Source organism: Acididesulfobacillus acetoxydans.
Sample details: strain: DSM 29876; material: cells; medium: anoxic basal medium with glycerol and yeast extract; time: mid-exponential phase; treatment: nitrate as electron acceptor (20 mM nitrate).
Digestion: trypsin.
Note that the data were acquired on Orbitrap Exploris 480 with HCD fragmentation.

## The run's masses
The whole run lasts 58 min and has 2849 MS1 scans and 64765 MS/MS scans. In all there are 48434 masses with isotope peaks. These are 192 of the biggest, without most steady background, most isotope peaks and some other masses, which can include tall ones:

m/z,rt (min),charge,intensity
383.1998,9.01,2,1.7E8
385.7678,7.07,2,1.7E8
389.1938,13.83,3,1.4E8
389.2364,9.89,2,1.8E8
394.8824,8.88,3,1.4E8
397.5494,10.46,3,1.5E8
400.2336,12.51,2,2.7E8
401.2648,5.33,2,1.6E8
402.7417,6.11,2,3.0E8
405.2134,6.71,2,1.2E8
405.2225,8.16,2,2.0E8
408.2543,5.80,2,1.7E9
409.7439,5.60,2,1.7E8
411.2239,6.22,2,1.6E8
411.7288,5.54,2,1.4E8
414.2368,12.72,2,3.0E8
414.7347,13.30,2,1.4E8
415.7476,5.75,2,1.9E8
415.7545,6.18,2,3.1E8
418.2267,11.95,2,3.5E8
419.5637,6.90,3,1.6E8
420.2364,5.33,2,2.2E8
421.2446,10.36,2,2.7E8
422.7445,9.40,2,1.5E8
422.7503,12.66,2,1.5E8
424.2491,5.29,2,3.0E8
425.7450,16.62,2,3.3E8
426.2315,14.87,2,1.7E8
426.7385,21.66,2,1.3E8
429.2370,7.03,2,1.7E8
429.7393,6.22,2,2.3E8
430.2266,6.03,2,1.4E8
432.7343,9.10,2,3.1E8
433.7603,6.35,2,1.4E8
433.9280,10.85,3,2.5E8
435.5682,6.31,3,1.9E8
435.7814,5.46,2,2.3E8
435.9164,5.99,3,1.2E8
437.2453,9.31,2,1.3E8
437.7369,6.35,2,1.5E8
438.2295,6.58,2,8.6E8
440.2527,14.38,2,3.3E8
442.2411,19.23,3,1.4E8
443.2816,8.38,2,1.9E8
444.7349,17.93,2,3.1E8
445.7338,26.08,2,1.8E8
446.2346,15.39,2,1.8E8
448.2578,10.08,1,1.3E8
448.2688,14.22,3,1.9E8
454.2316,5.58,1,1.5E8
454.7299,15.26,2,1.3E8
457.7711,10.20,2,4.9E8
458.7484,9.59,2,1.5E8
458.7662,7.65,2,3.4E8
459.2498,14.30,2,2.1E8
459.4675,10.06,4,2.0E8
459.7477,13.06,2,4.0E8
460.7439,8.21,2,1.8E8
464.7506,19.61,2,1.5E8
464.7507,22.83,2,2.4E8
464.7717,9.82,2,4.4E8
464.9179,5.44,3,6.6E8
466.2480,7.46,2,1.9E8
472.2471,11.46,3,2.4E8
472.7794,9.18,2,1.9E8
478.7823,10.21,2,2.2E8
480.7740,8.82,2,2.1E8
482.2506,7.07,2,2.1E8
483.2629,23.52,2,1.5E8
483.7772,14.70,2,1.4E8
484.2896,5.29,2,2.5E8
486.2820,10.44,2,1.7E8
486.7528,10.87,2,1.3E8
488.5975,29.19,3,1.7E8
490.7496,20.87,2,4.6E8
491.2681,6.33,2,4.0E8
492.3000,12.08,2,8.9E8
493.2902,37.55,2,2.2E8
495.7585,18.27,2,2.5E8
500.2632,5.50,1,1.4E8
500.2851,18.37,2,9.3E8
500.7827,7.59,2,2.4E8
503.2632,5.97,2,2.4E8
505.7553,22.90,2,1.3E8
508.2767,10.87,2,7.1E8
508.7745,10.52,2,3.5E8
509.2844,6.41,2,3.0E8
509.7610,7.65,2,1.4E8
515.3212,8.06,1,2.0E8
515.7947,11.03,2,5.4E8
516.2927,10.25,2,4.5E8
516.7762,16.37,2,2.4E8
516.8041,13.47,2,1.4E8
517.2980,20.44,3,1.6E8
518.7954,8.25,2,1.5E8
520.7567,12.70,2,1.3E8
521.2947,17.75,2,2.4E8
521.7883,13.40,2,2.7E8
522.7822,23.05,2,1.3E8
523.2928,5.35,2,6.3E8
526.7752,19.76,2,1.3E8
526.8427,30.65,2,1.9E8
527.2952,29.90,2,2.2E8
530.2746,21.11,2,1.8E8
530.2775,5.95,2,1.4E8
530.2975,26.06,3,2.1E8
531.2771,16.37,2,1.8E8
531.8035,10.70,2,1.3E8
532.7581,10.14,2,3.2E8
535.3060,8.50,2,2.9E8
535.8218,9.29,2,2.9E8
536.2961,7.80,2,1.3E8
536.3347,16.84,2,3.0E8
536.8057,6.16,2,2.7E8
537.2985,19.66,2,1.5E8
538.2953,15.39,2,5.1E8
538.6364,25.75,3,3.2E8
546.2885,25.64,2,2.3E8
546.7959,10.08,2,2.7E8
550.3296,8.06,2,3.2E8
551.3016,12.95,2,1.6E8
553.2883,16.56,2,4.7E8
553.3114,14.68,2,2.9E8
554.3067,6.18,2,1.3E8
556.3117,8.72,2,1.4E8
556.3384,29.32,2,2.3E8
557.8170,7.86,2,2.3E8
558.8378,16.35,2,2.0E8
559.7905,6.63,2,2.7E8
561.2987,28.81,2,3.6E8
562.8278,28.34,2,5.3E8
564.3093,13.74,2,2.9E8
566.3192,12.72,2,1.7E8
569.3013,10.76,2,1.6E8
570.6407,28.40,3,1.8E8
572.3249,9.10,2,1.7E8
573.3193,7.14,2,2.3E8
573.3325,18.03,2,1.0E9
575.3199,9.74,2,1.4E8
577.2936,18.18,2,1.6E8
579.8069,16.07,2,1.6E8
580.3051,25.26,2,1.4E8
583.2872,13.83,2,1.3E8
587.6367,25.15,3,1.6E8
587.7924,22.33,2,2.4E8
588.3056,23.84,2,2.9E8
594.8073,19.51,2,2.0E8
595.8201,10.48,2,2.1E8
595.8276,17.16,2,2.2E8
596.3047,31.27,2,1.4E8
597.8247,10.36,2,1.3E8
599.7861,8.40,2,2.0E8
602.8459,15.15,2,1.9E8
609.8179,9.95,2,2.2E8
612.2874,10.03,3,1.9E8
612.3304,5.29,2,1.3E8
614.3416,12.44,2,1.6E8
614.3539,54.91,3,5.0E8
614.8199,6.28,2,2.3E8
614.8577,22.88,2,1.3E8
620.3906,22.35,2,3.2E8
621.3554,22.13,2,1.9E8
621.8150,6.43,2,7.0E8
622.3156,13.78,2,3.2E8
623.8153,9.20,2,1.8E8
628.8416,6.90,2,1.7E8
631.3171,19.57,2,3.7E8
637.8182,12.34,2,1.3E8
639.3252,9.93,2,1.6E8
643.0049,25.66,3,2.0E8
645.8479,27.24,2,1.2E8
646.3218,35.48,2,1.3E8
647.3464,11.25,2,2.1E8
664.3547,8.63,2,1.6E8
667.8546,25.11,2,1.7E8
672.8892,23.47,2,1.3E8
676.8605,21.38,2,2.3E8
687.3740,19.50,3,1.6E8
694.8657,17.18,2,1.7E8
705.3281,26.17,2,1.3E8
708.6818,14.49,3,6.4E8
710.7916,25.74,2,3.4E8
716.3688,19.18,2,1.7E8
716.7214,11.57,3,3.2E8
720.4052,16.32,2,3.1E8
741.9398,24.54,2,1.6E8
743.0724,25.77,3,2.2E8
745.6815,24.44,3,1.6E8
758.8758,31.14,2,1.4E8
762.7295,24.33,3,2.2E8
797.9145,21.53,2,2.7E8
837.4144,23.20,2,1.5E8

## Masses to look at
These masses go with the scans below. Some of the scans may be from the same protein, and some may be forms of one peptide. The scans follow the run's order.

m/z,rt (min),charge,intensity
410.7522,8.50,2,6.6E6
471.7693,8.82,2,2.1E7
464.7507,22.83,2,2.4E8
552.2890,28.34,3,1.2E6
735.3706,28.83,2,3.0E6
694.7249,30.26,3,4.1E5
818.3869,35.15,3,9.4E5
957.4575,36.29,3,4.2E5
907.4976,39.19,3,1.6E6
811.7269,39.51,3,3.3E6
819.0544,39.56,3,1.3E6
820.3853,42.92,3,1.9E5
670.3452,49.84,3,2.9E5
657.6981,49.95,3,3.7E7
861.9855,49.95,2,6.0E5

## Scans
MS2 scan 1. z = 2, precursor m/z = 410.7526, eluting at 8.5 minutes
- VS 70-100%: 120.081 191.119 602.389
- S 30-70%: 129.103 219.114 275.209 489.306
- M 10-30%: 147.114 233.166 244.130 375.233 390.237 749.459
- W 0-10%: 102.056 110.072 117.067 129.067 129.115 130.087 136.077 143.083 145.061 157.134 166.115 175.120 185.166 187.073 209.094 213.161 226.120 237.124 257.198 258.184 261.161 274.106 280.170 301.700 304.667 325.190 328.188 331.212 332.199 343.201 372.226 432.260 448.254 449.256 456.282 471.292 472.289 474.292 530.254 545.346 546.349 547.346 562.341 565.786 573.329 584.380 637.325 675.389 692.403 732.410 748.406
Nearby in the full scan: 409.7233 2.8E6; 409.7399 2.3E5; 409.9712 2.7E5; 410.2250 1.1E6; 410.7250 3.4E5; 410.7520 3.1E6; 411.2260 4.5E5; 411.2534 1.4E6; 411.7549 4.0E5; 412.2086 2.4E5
Peaks accounted for: 147.114 y1 | 275.209 y2 | 390.237 y3 | 489.306 y4 | 602.389 y5 | 301.700 y5++ | 749.459 y6 | 375.233 y6++ | 219.114 b2 | 332.199 b3 | 129.103 y1-H2O | 130.087 y1-NH3 | 257.198 y2-H2O | 258.184 y2-NH3 | 372.226 y3-H2O | 471.292 y4-H2O | 584.380 y5-H2O | 191.119 a2 | 185.166 IV-CO internal | 213.161 IV internal | 233.166 FI-CO internal | 244.130 DK internal | 261.161 FI internal | 328.188 IVD internal | 343.201 VDK internal | 456.282 IVDK internal | 120.081 immonium F
Likeliest peptide: AFIVDKK
Posterior probability: 99%
Could also be: none

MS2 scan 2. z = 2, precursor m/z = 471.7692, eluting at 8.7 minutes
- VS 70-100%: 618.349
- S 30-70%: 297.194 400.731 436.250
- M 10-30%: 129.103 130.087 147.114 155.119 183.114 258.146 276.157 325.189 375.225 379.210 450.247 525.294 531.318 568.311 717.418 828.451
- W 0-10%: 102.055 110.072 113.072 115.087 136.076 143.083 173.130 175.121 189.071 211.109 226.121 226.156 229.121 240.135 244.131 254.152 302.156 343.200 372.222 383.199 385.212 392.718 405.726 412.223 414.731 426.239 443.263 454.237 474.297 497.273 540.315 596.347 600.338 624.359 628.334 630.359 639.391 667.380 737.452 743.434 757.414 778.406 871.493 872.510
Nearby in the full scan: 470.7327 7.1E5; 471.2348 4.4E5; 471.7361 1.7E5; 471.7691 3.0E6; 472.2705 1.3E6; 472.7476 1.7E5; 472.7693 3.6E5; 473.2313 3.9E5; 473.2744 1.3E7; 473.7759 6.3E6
Peaks accounted for: 147.114 y1 | 276.157 y2 | 375.225 y3 | 474.297 y4 | 531.318 y5 | 618.349 y6 | 717.418 y7 | 400.731 y8++ | 871.493 y9 | 436.250 y9++ | 143.083 b2 | 226.121 b3 | 325.189 b4 | 412.223 b5 | 568.311 b7 | 667.380 b8 | 129.103 y1-H2O | 130.087 y1-NH3 | 258.146 y2-H2O | 600.338 y6-H2O | 778.406 b9-H2O | 115.087 a2 | 297.194 a4 | 540.315 a7 | 155.119 T(-18.01)V-CO internal | 183.114 T(-18.01)V internal | 211.109 VE-H2O internal | 229.121 VE internal | 244.131 VSG internal | 254.152 AT(-18.01)V internal | 343.200 VSGV internal | 385.212 GVVE internal | 102.055 immonium E
Likeliest peptide: AAT(-18.01)VSGVVEK
Posterior probability: 90%
Could also be: none

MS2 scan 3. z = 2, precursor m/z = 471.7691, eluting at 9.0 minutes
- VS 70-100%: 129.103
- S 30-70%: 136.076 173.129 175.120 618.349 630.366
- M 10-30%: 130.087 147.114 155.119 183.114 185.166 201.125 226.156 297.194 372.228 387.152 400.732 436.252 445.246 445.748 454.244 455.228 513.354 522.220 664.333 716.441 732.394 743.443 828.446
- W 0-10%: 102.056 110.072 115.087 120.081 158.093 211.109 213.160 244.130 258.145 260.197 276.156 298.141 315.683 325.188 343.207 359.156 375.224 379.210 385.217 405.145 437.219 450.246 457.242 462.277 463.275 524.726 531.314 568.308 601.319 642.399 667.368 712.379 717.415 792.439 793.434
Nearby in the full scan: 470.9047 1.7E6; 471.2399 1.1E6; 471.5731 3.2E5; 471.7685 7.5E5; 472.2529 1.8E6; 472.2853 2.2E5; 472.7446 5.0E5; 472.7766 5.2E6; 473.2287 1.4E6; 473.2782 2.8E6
Same precursor as scan 2 and at about the same time. Shared peaks include scan 2's y1, y2, y3, y5, y6, y7, y8++ and y9++.
Peaks accounted for: 147.114 y1 | 276.156 y2 | 375.224 y3 | 531.314 y5 | 618.349 y6 | 717.415 y7 | 400.732 y8++ | 436.252 y9++ | 325.188 b4 | 568.308 b7 | 667.368 b8 | 129.103 y1-H2O | 130.087 y1-NH3 | 258.145 y2-H2O | 601.319 y6-NH3 | 115.087 a2 | 297.194 a4 | 244.130 VSG internal | 102.056 immonium E
Likeliest peptide: AAT(-18.01)VSGVVEK
Posterior probability: 85%
Could also be: none

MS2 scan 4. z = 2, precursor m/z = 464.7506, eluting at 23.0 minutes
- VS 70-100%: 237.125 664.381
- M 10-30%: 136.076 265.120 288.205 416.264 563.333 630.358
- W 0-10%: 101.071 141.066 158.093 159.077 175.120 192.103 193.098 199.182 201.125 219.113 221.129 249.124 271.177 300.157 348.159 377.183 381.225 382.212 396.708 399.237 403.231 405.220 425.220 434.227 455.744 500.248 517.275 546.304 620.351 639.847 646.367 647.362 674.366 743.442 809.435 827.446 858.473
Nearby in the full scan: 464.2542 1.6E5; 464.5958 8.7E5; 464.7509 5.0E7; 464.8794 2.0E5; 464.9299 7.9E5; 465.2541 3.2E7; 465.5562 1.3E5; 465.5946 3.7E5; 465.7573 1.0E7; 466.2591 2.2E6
Peaks accounted for: 175.120 y1 | 288.205 y2 | 416.264 y3 | 563.333 y4 | 664.381 y5 | 827.446 y6 | 265.120 b2 | 158.093 y1-NH3 | 271.177 y2-NH3 | 399.237 y3-NH3 | 546.304 y4-NH3 | 646.367 y5-H2O | 809.435 y6-H2O | 405.220 y6-H2O++ | 348.159 b3-H2O | 237.125 a2 | 455.744 precursor-H2O++ | 221.129 TF-CO internal | 249.124 TF internal | 377.183 TFQ internal | 101.071 immonium Q | 136.076 immonium Y
Likeliest peptide: TYTFQLR
Posterior probability: 99%
Could also be: none
Probable second peptide in the scan: ADILNDIR/2 at m/z 465.26, with 300.157 b3 | 403.231 y3 | 517.275 y4 | 630.358 y5 | 743.442 y6 | 858.473 y7

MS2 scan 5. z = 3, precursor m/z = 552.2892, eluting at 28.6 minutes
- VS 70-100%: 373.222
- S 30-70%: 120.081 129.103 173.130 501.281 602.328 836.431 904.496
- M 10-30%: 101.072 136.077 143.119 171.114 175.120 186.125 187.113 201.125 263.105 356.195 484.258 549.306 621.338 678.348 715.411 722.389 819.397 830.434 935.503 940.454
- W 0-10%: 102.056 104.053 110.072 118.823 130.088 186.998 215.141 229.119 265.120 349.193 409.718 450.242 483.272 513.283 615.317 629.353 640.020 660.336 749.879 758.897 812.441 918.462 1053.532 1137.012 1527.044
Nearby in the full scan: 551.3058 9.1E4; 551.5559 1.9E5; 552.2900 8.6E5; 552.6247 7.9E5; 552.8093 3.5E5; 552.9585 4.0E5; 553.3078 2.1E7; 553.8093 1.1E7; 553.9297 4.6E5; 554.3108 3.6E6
Peaks accounted for: 175.120 y1 | 373.222 y3 | 187.113 y3++ | 501.281 y4 | 602.328 y5 | 715.411 y6 | 830.434 y7 | 186.125 b2 | 349.193 b3 | 450.242 b4 | 549.306 b5 | 678.348 b6 | 940.454 b8 | 1053.532 b9 | 356.195 y3-NH3 | 483.272 y4-H2O | 484.258 y4-NH3 | 812.441 y7-H2O | 660.336 b6-H2O | 173.130 TV-CO internal | 201.125 TV internal | 215.141 LT internal | 229.119 VE internal | 263.105 FD internal | 265.120 YT internal | 101.072 immonium Q | 102.056 immonium E | 120.081 immonium F | 136.077 immonium Y
Likeliest peptide: GKYTVEFDLTQPTR
Posterior probability: 99%
Could also be: none

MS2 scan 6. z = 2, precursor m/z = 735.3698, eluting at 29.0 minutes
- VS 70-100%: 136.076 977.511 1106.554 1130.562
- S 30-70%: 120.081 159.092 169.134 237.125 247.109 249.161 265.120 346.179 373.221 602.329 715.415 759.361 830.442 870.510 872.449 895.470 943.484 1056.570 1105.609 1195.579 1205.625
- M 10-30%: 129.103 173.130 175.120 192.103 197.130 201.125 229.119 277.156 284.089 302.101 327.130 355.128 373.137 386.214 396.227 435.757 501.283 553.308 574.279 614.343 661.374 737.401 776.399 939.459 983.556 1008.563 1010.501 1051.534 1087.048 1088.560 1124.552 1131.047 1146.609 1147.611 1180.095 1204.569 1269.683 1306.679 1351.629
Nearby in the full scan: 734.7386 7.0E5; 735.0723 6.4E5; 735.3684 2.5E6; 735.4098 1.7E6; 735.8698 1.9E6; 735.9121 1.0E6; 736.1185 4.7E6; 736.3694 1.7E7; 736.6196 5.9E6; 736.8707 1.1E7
Compared with scan 5, this peptide measures about 185.12 Da lighter. Recurring here: scan 5's y1, y3, y4, y5, y6 and y7. Moved by the same mass: that scan's b4 to 265.120 (b2 here).
Peaks accounted for: 175.120 y1 | 373.221 y3 | 501.283 y4 | 602.329 y5 | 715.415 y6 | 830.442 y7 | 977.511 y8 | 1106.554 y9 | 1205.625 y10 | 1306.679 y11 | 265.120 b2 | 247.109 b2-H2O | 346.179 b3-H2O | 237.125 a2 | 120.081 immonium F | 136.076 immonium Y
Likeliest peptide: YTVEFDLTQPTR
Posterior probability: 99%
Could also be: none
Probable second peptide in the scan: YIANAYDEPLFR/2 at m/z 736.37, with 277.156 b2 | 661.374 y5 | 776.399 y6 | 939.459 y7 | 1010.501 y8 | 1195.579 y10

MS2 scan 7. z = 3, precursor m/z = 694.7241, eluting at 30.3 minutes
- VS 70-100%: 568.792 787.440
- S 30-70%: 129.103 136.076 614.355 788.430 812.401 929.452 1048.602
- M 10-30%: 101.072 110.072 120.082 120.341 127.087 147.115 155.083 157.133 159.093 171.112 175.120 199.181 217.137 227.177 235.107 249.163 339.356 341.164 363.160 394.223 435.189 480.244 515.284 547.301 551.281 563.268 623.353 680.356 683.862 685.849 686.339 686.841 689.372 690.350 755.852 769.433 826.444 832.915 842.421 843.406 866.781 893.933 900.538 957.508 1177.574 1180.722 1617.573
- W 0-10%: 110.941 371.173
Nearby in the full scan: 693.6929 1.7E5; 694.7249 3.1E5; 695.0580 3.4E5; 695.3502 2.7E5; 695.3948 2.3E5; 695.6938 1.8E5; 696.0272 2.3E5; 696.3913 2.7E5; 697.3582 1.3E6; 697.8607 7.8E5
Peaks accounted for: 147.115 y1 | 787.440 y8 | 394.223 y8++ | 900.538 y9 | 515.284 b5 | 614.355 b6 | 826.444 b8 | 129.103 y1-H2O | 769.433 y8-H2O | 547.301 b11-H2O++
Likeliest peptide: SGKEIVPDLATALPTITNGGK
Posterior probability: 90%
Could also be: none

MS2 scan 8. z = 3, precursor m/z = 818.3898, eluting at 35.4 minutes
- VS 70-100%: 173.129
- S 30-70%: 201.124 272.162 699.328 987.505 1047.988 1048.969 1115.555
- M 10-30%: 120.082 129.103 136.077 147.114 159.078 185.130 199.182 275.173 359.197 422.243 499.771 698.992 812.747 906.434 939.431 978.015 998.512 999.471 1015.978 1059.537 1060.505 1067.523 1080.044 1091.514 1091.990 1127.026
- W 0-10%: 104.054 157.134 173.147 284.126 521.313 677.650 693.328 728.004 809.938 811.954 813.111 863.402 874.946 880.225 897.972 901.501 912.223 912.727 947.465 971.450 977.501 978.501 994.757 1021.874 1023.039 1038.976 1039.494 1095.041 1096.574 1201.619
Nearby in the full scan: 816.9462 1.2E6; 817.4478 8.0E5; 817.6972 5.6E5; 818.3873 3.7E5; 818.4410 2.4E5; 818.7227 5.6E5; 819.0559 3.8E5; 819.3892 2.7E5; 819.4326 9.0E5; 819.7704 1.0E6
Peaks accounted for: 147.114 y1 | 275.173 y3 | 422.243 y4 | 521.313 y5 | 939.431 y9 | 1067.523 y10 | 906.434 y16++ | 999.471 y18++ | 1047.988 y19++ | 1091.514 y20++ | 728.004 y20+++ | 1127.026 y21++ | 201.124 b2 | 272.162 b3 | 359.197 b4 | 1039.494 b10 | 129.103 y1-H2O | 699.328 y13-NH3++ | 1038.976 y19-H2O++ | 173.129 a2 | 157.134 IA-CO internal | 159.078 AS internal | 185.130 IA internal | 284.126 PGE internal | 104.054 immonium M | 120.082 immonium F | 136.077 immonium Y
Likeliest peptide: SIASPGESYFSM(+15.99)IKGMDDVFAGK
Posterior probability: 99%
Could also be: none

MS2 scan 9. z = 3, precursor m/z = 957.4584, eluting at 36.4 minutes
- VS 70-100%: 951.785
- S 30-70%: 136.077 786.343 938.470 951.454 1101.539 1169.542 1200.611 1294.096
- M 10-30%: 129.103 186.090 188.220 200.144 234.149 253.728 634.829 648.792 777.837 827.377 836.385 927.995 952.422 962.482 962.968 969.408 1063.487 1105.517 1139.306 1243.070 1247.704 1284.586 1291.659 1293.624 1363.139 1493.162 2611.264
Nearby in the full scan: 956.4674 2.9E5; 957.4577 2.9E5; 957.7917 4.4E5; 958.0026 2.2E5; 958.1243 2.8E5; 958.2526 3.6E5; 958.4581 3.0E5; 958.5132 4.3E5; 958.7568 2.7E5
Peaks accounted for: 234.149 y2 | 938.470 y8 | 1101.539 y9 | 1200.611 y10 | 962.482 y17++ | 1105.517 y20++ | 1169.542 y21++ | 1243.070 y22++ | 1293.624 y23++ | 186.090 b2 | 129.103 y1-H2O | 1284.586 y23-H2O++ | 1363.139 y25-NH3++ | 951.454 precursor-H2O+++ | 951.785 precursor-NH3+++ | 136.077 immonium Y
Likeliest peptide: QGVTFQNGDPFTAADVVYSFNREASK + a sodium ion in place of a proton (+21.982 Da) (site open)
Posterior probability: 40%
Could also be: none

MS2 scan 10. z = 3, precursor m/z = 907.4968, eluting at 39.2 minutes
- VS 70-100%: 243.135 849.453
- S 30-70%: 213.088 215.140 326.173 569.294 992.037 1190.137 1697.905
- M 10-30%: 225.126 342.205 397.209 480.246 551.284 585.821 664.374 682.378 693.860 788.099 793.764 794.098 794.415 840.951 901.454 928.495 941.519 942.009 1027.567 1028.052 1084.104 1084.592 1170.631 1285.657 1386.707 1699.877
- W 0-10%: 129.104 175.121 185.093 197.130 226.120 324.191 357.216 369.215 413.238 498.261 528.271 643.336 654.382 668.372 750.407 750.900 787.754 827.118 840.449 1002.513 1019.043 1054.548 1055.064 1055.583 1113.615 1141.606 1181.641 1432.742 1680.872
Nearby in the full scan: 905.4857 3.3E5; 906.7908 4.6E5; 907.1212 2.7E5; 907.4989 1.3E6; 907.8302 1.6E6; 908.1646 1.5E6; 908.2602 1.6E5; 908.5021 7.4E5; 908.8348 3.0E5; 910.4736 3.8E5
Peaks accounted for: 175.121 y1 | 664.374 y5 | 928.495 y7 | 1113.615 y9 | 1170.631 y10 | 585.821 y10++ | 1285.657 y11 | 643.336 y11++ | 1386.707 y12 | 693.860 y12++ | 750.407 y13++ | 1697.905 y15 | 849.453 y15++ | 941.519 y17++ | 992.037 y18++ | 1027.567 y19++ | 1084.104 y20++ | 1141.606 y21++ | 1190.137 y22++ | 793.764 y22+++ | 243.135 b2 | 342.205 b3 | 1680.872 y15-NH3 | 840.449 y15-H2O++ | 840.951 y15-NH3++ | 1019.043 y19-NH3++ | 1181.641 y22-NH3++ | 225.126 b2-H2O | 324.191 b3-H2O | 215.140 a2 | 185.093 PD-CO internal | 197.130 VP internal | 213.088 PD internal | 326.173 PDL internal | 357.216 LATA internal | 397.209 PDLA internal | 498.261 PDLAT internal | 528.271 PTITN(+0.98) internal | 569.294 PDLATA internal | 794.098 y22+++ M+1
Likeliest peptide: EIVPDLATALPTITN(+0.98)GGKTYTFQLR
Posterior probability: 99%
Could also be: none

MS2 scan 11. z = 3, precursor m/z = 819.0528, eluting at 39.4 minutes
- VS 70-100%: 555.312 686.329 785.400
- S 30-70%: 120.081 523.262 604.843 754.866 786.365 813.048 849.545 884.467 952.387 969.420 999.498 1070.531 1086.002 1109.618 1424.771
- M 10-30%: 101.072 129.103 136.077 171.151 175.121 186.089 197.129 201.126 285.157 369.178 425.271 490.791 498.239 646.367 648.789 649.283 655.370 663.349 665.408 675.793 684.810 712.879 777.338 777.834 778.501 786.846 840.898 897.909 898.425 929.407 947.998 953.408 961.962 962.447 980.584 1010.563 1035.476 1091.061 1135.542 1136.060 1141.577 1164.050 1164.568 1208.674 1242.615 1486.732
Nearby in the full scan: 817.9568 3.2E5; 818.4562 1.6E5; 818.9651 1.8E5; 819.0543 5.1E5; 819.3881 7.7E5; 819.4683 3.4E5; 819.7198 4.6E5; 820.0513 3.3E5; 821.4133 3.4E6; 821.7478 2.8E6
Peaks accounted for: 175.121 y1 | 523.262 y4 | 686.329 y5 | 785.400 y6 | 884.467 y7 | 999.498 y8 | 1070.531 y9 | 1141.577 y10 | 1242.615 y11 | 1486.732 y13 | 840.898 y15++ | 897.909 y16++ | 961.962 y17++ | 1035.476 y18++ | 1086.002 y19++ | 1135.542 y20++ | 1164.050 y21++ | 186.089 b2 | 285.157 b3 | 969.420 b9 | 369.178 b4-NH3 | 952.387 b9-NH3 | 101.072 a1 | 813.048 precursor-H2O+++ | 201.126 VT internal | 120.081 immonium F | 136.077 immonium Y
Likeliest peptide: QGVTFQNGDPFTAADVVYSFNR plus a sodium ion in place of a proton (+21.982 Da), site not determined
Posterior probability: 90%
Could also be: none

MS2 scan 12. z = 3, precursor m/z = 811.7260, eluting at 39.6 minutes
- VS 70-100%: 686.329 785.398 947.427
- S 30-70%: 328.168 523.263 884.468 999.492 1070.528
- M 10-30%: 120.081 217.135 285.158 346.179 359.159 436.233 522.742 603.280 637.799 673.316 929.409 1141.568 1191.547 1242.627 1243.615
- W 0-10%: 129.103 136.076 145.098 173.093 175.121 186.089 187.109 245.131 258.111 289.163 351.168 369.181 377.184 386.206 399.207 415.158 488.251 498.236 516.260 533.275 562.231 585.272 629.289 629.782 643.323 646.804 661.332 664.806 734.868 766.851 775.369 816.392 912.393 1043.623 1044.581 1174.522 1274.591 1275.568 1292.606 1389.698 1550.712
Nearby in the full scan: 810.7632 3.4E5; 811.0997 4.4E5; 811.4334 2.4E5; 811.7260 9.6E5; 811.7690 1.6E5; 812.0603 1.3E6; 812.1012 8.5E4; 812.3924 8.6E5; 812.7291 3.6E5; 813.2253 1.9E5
Compared with scan 11, this peptide measures about 21.98 Da lighter. Recurring here: that scan's y4, y5, y6, y7, y8, y9, y10 and y11. Moved by the same mass: that scan's b9 to 947.427.
Peaks accounted for: 175.121 y1 | 289.163 y2 | 436.233 y3 | 523.263 y4 | 686.329 y5 | 785.398 y6 | 884.468 y7 | 999.492 y8 | 1070.528 y9 | 1141.568 y10 | 1242.627 y11 | 1389.698 y12 | 186.089 b2 | 285.158 b3 | 386.206 b4 | 533.275 b5 | 661.332 b6 | 775.369 b7 | 947.427 b9 | 1191.547 b11 | 1292.606 b12 | 734.868 y13-H2O++ | 369.181 b4-NH3 | 643.323 b6-H2O | 929.409 b9-H2O | 1174.522 b11-NH3 | 1274.591 b12-H2O | 1275.568 b12-NH3 | 145.098 TA-CO internal | 173.093 TA internal | 217.135 PF-CO internal | 245.131 PF internal | 258.111 AAD internal | 328.168 PFT-H2O internal | 346.179 PFT internal | 359.159 TAAD internal | 377.184 TFQ internal | 415.158 QNGD internal | 488.251 PFTAA internal | 603.280 PFTAAD internal | 120.081 immonium F | 136.076 immonium Y
Likeliest peptide: QGVTFQNGDPFTAADVVYSFNR
Posterior probability: 99%
Could also be: none

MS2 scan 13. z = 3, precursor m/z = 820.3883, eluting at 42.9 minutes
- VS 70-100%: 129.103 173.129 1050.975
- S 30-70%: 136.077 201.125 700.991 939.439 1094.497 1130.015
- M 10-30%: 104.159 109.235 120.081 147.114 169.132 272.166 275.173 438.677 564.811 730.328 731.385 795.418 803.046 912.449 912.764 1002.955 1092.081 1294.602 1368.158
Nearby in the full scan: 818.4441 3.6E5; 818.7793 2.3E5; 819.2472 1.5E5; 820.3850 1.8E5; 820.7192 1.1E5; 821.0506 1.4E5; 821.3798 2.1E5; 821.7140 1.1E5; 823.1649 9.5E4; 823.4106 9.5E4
Peaks accounted for: 147.114 y1 | 275.173 y3 | 939.439 y9 | 1050.975 y19++ | 1094.497 y20++ | 1130.015 y21++ | 201.125 b2 | 129.103 y1-H2O | 173.129 a2 | 120.081 immonium F | 136.077 immonium Y
Likeliest peptide: SIASPGESYFSMIKGMDDVFAGK and a sodium ion in place of a proton (+21.982 Da), position not fixed by the fragments
Posterior probability: 40%
Could also be: none

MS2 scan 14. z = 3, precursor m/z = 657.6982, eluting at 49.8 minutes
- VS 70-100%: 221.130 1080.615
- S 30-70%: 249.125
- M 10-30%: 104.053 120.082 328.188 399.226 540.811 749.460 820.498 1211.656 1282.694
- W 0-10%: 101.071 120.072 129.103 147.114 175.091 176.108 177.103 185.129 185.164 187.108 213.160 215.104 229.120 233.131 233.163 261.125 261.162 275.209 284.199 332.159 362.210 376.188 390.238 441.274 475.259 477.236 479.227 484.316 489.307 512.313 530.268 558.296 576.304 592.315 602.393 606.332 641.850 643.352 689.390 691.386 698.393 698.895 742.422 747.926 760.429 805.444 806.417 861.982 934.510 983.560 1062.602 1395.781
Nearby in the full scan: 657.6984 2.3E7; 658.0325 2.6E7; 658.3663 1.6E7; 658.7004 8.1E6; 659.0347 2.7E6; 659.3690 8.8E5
Relative to scan 1, this peptide measures about 1150.58 Da heavier. Recurring here: that scan's y1, y2, y3, y4, y5 and y6.
Peaks accounted for: 147.114 y1 | 275.209 y2 | 390.238 y3 | 489.307 y4 | 602.393 y5 | 749.460 y6 | 820.498 y7 | 983.560 y8 | 1080.615 y9 | 540.811 y9++ | 1211.656 y10 | 606.332 y10++ | 1282.694 y11 | 641.850 y11++ | 1395.781 y12 | 698.393 y12++ | 747.926 y13++ | 805.444 y14++ | 861.982 y15++ | 249.125 b2 | 362.210 b3 | 477.236 b4 | 576.304 b5 | 689.390 b6 | 760.429 b7 | 129.103 y1-H2O | 187.108 y3-NH3++ | 1062.602 y9-H2O | 558.296 b5-H2O | 742.422 b7-H2O | 221.130 a2 | 185.129 LA internal | 185.164 VL-CO internal | 213.160 VL internal | 215.104 DV internal | 229.120 LD internal | 233.131 PY-CO internal | 261.125 PY internal | 261.162 FL internal | 284.199 VLA internal | 328.188 LDV internal | 376.188 FLD internal | 399.226 DVLA internal | 441.274 LDVL internal | 475.259 FLDV internal | 592.315 PYAFI internal | 691.386 PYAFIV internal | 104.053 immonium M | 120.082 immonium F | 698.895 y12++ M+1
Likeliest peptide: TFLDVLAMPYAFIVDKK
Posterior probability: 99%
Could also be: none

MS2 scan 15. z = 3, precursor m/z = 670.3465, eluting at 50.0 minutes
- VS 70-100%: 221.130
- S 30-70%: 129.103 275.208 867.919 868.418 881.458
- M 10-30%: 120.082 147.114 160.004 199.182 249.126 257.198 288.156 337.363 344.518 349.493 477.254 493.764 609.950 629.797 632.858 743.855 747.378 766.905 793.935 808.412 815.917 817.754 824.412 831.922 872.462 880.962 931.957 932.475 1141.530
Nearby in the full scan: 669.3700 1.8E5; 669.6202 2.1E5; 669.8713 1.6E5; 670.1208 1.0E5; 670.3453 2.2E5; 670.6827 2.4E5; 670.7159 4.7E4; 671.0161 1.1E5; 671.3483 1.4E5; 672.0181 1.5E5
Peaks accounted for: 147.114 y1 | 275.208 y2 | 766.905 y13++ | 824.412 y14++ | 880.962 y15++ | 249.126 b2 | 931.957 b16++ | 129.103 y1-H2O | 257.198 y2-H2O | 815.917 y14-NH3++ | 221.130 a2 | 120.082 immonium F
Likeliest peptide: TFLDVLAMPYAFIVDKK and a calcium ion in place of two protons (+37.947 Da), position not fixed by the fragments
Posterior probability: 40%
Could also be: none

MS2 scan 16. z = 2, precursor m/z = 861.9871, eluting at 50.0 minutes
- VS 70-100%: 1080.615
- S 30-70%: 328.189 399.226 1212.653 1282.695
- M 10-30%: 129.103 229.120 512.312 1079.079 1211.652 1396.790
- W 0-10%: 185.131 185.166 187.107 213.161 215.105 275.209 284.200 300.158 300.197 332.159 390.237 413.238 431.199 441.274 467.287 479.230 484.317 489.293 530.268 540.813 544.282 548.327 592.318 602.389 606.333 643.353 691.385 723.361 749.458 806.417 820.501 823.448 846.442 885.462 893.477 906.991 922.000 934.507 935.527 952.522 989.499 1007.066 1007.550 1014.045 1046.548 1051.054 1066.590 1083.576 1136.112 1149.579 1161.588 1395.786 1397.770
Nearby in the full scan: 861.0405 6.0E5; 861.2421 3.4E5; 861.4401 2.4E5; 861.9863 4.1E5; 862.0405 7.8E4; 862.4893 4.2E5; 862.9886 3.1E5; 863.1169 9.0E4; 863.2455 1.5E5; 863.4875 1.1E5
Relative to scan 14, the neutral mass is about 248.11 Da lighter. The two peak together, so the shorter may have broken off the longer in the ion source. Shared peaks include scan 14's y6, y7, y9, y9++, y10, y10++, y11 and y12. Moved by the same mass: that scan's b4 to 229.120 (b2 here), b5 to 328.189 (b3 here), b6 to 441.274 (b4 here), b7 to 512.312 (b5 here).
Peaks accounted for: 275.209 y2 | 390.237 y3 | 602.389 y5 | 749.458 y6 | 820.501 y7 | 1080.615 y9 | 540.813 y9++ | 1211.652 y10 | 606.333 y10++ | 1282.695 y11 | 1395.786 y12 | 229.120 b2 | 328.189 b3 | 441.274 b4 | 512.312 b5 | 643.353 b6 | 129.103 y1-H2O | 885.462 b8-H2O | 300.197 a3 | 484.317 a5 | 185.131 LA internal | 185.166 VL-CO internal | 213.161 VL internal | 215.105 DV internal | 284.200 VLA internal | 399.226 DVLA internal | 479.230 PYAF internal | 592.318 PYAFI internal | 691.385 PYAFIV internal | 1212.653 y10 M+1
Likeliest peptide: LDVLAMPYAFIVDKK
Posterior probability: 99%
Could also be: none

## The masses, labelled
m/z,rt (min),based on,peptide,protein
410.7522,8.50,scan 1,AFIVDKK,Heme-binding protein A (A0A8S0Y3K4)
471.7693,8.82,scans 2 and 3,AAT(-18.01)VSGVVEK,Heme-binding protein A (A0A8S0Y3K4)
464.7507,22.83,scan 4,TYTFQLR,Heme-binding protein A (A0A8S0Y3K4)
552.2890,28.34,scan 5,GKYTVEFDLTQPTR,Heme-binding protein A (A0A8S0Y3K4)
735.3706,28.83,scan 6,YTVEFDLTQPTR,Heme-binding protein A (A0A8S0Y3K4)
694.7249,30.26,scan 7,SGKEIVPDLATALPTITNGGK,Heme-binding protein A (A0A8S0Y3K4)
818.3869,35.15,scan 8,SIASPGESYFSM(+15.99)IKGMDDVFAGK,Heme-binding protein A (A0A8S0Y3K4)
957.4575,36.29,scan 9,"QGVTFQNGDPFTAADVVYSFNREASK and a sodium ion in place of a proton (+21.982 Da), position not fixed by the fragments (only a guess)","Heme-binding protein A (A0A8S0Y3K4), if the peptide is right"
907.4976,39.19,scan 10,EIVPDLATALPTITN(+0.98)GGKTYTFQLR,Heme-binding protein A (A0A8S0Y3K4)
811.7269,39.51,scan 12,QGVTFQNGDPFTAADVVYSFNR,Heme-binding protein A (A0A8S0Y3K4)
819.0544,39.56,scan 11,QGVTFQNGDPFTAADVVYSFNR with a sodium ion in place of a proton (+21.982 Da) (unlocalised),Heme-binding protein A (A0A8S0Y3K4)
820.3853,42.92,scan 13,"SIASPGESYFSMIKGMDDVFAGK plus a sodium ion in place of a proton (+21.982 Da), site not determined (only a guess)","Heme-binding protein A (A0A8S0Y3K4), if the peptide is right"
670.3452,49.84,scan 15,"TFLDVLAMPYAFIVDKK, carrying a calcium ion in place of two protons (+37.947 Da) at an undetermined site (only a guess)","Heme-binding protein A (A0A8S0Y3K4), if the peptide is right"
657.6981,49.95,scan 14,TFLDVLAMPYAFIVDKK,Heme-binding protein A (A0A8S0Y3K4)
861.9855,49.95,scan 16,LDVLAMPYAFIVDKK,Heme-binding protein A (A0A8S0Y3K4)

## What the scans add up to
- Scans 1, 2, 3, 4, 5, 6, 7, 8, 10, 11, 12, 14 and 16: 11 peptides of Heme-binding protein A (DEACI_2838, A0A8S0Y3K4). These scans cover residues 91-140 and 145-208 of its 564 residues. Scans 9, 13 and 15 may belong here too.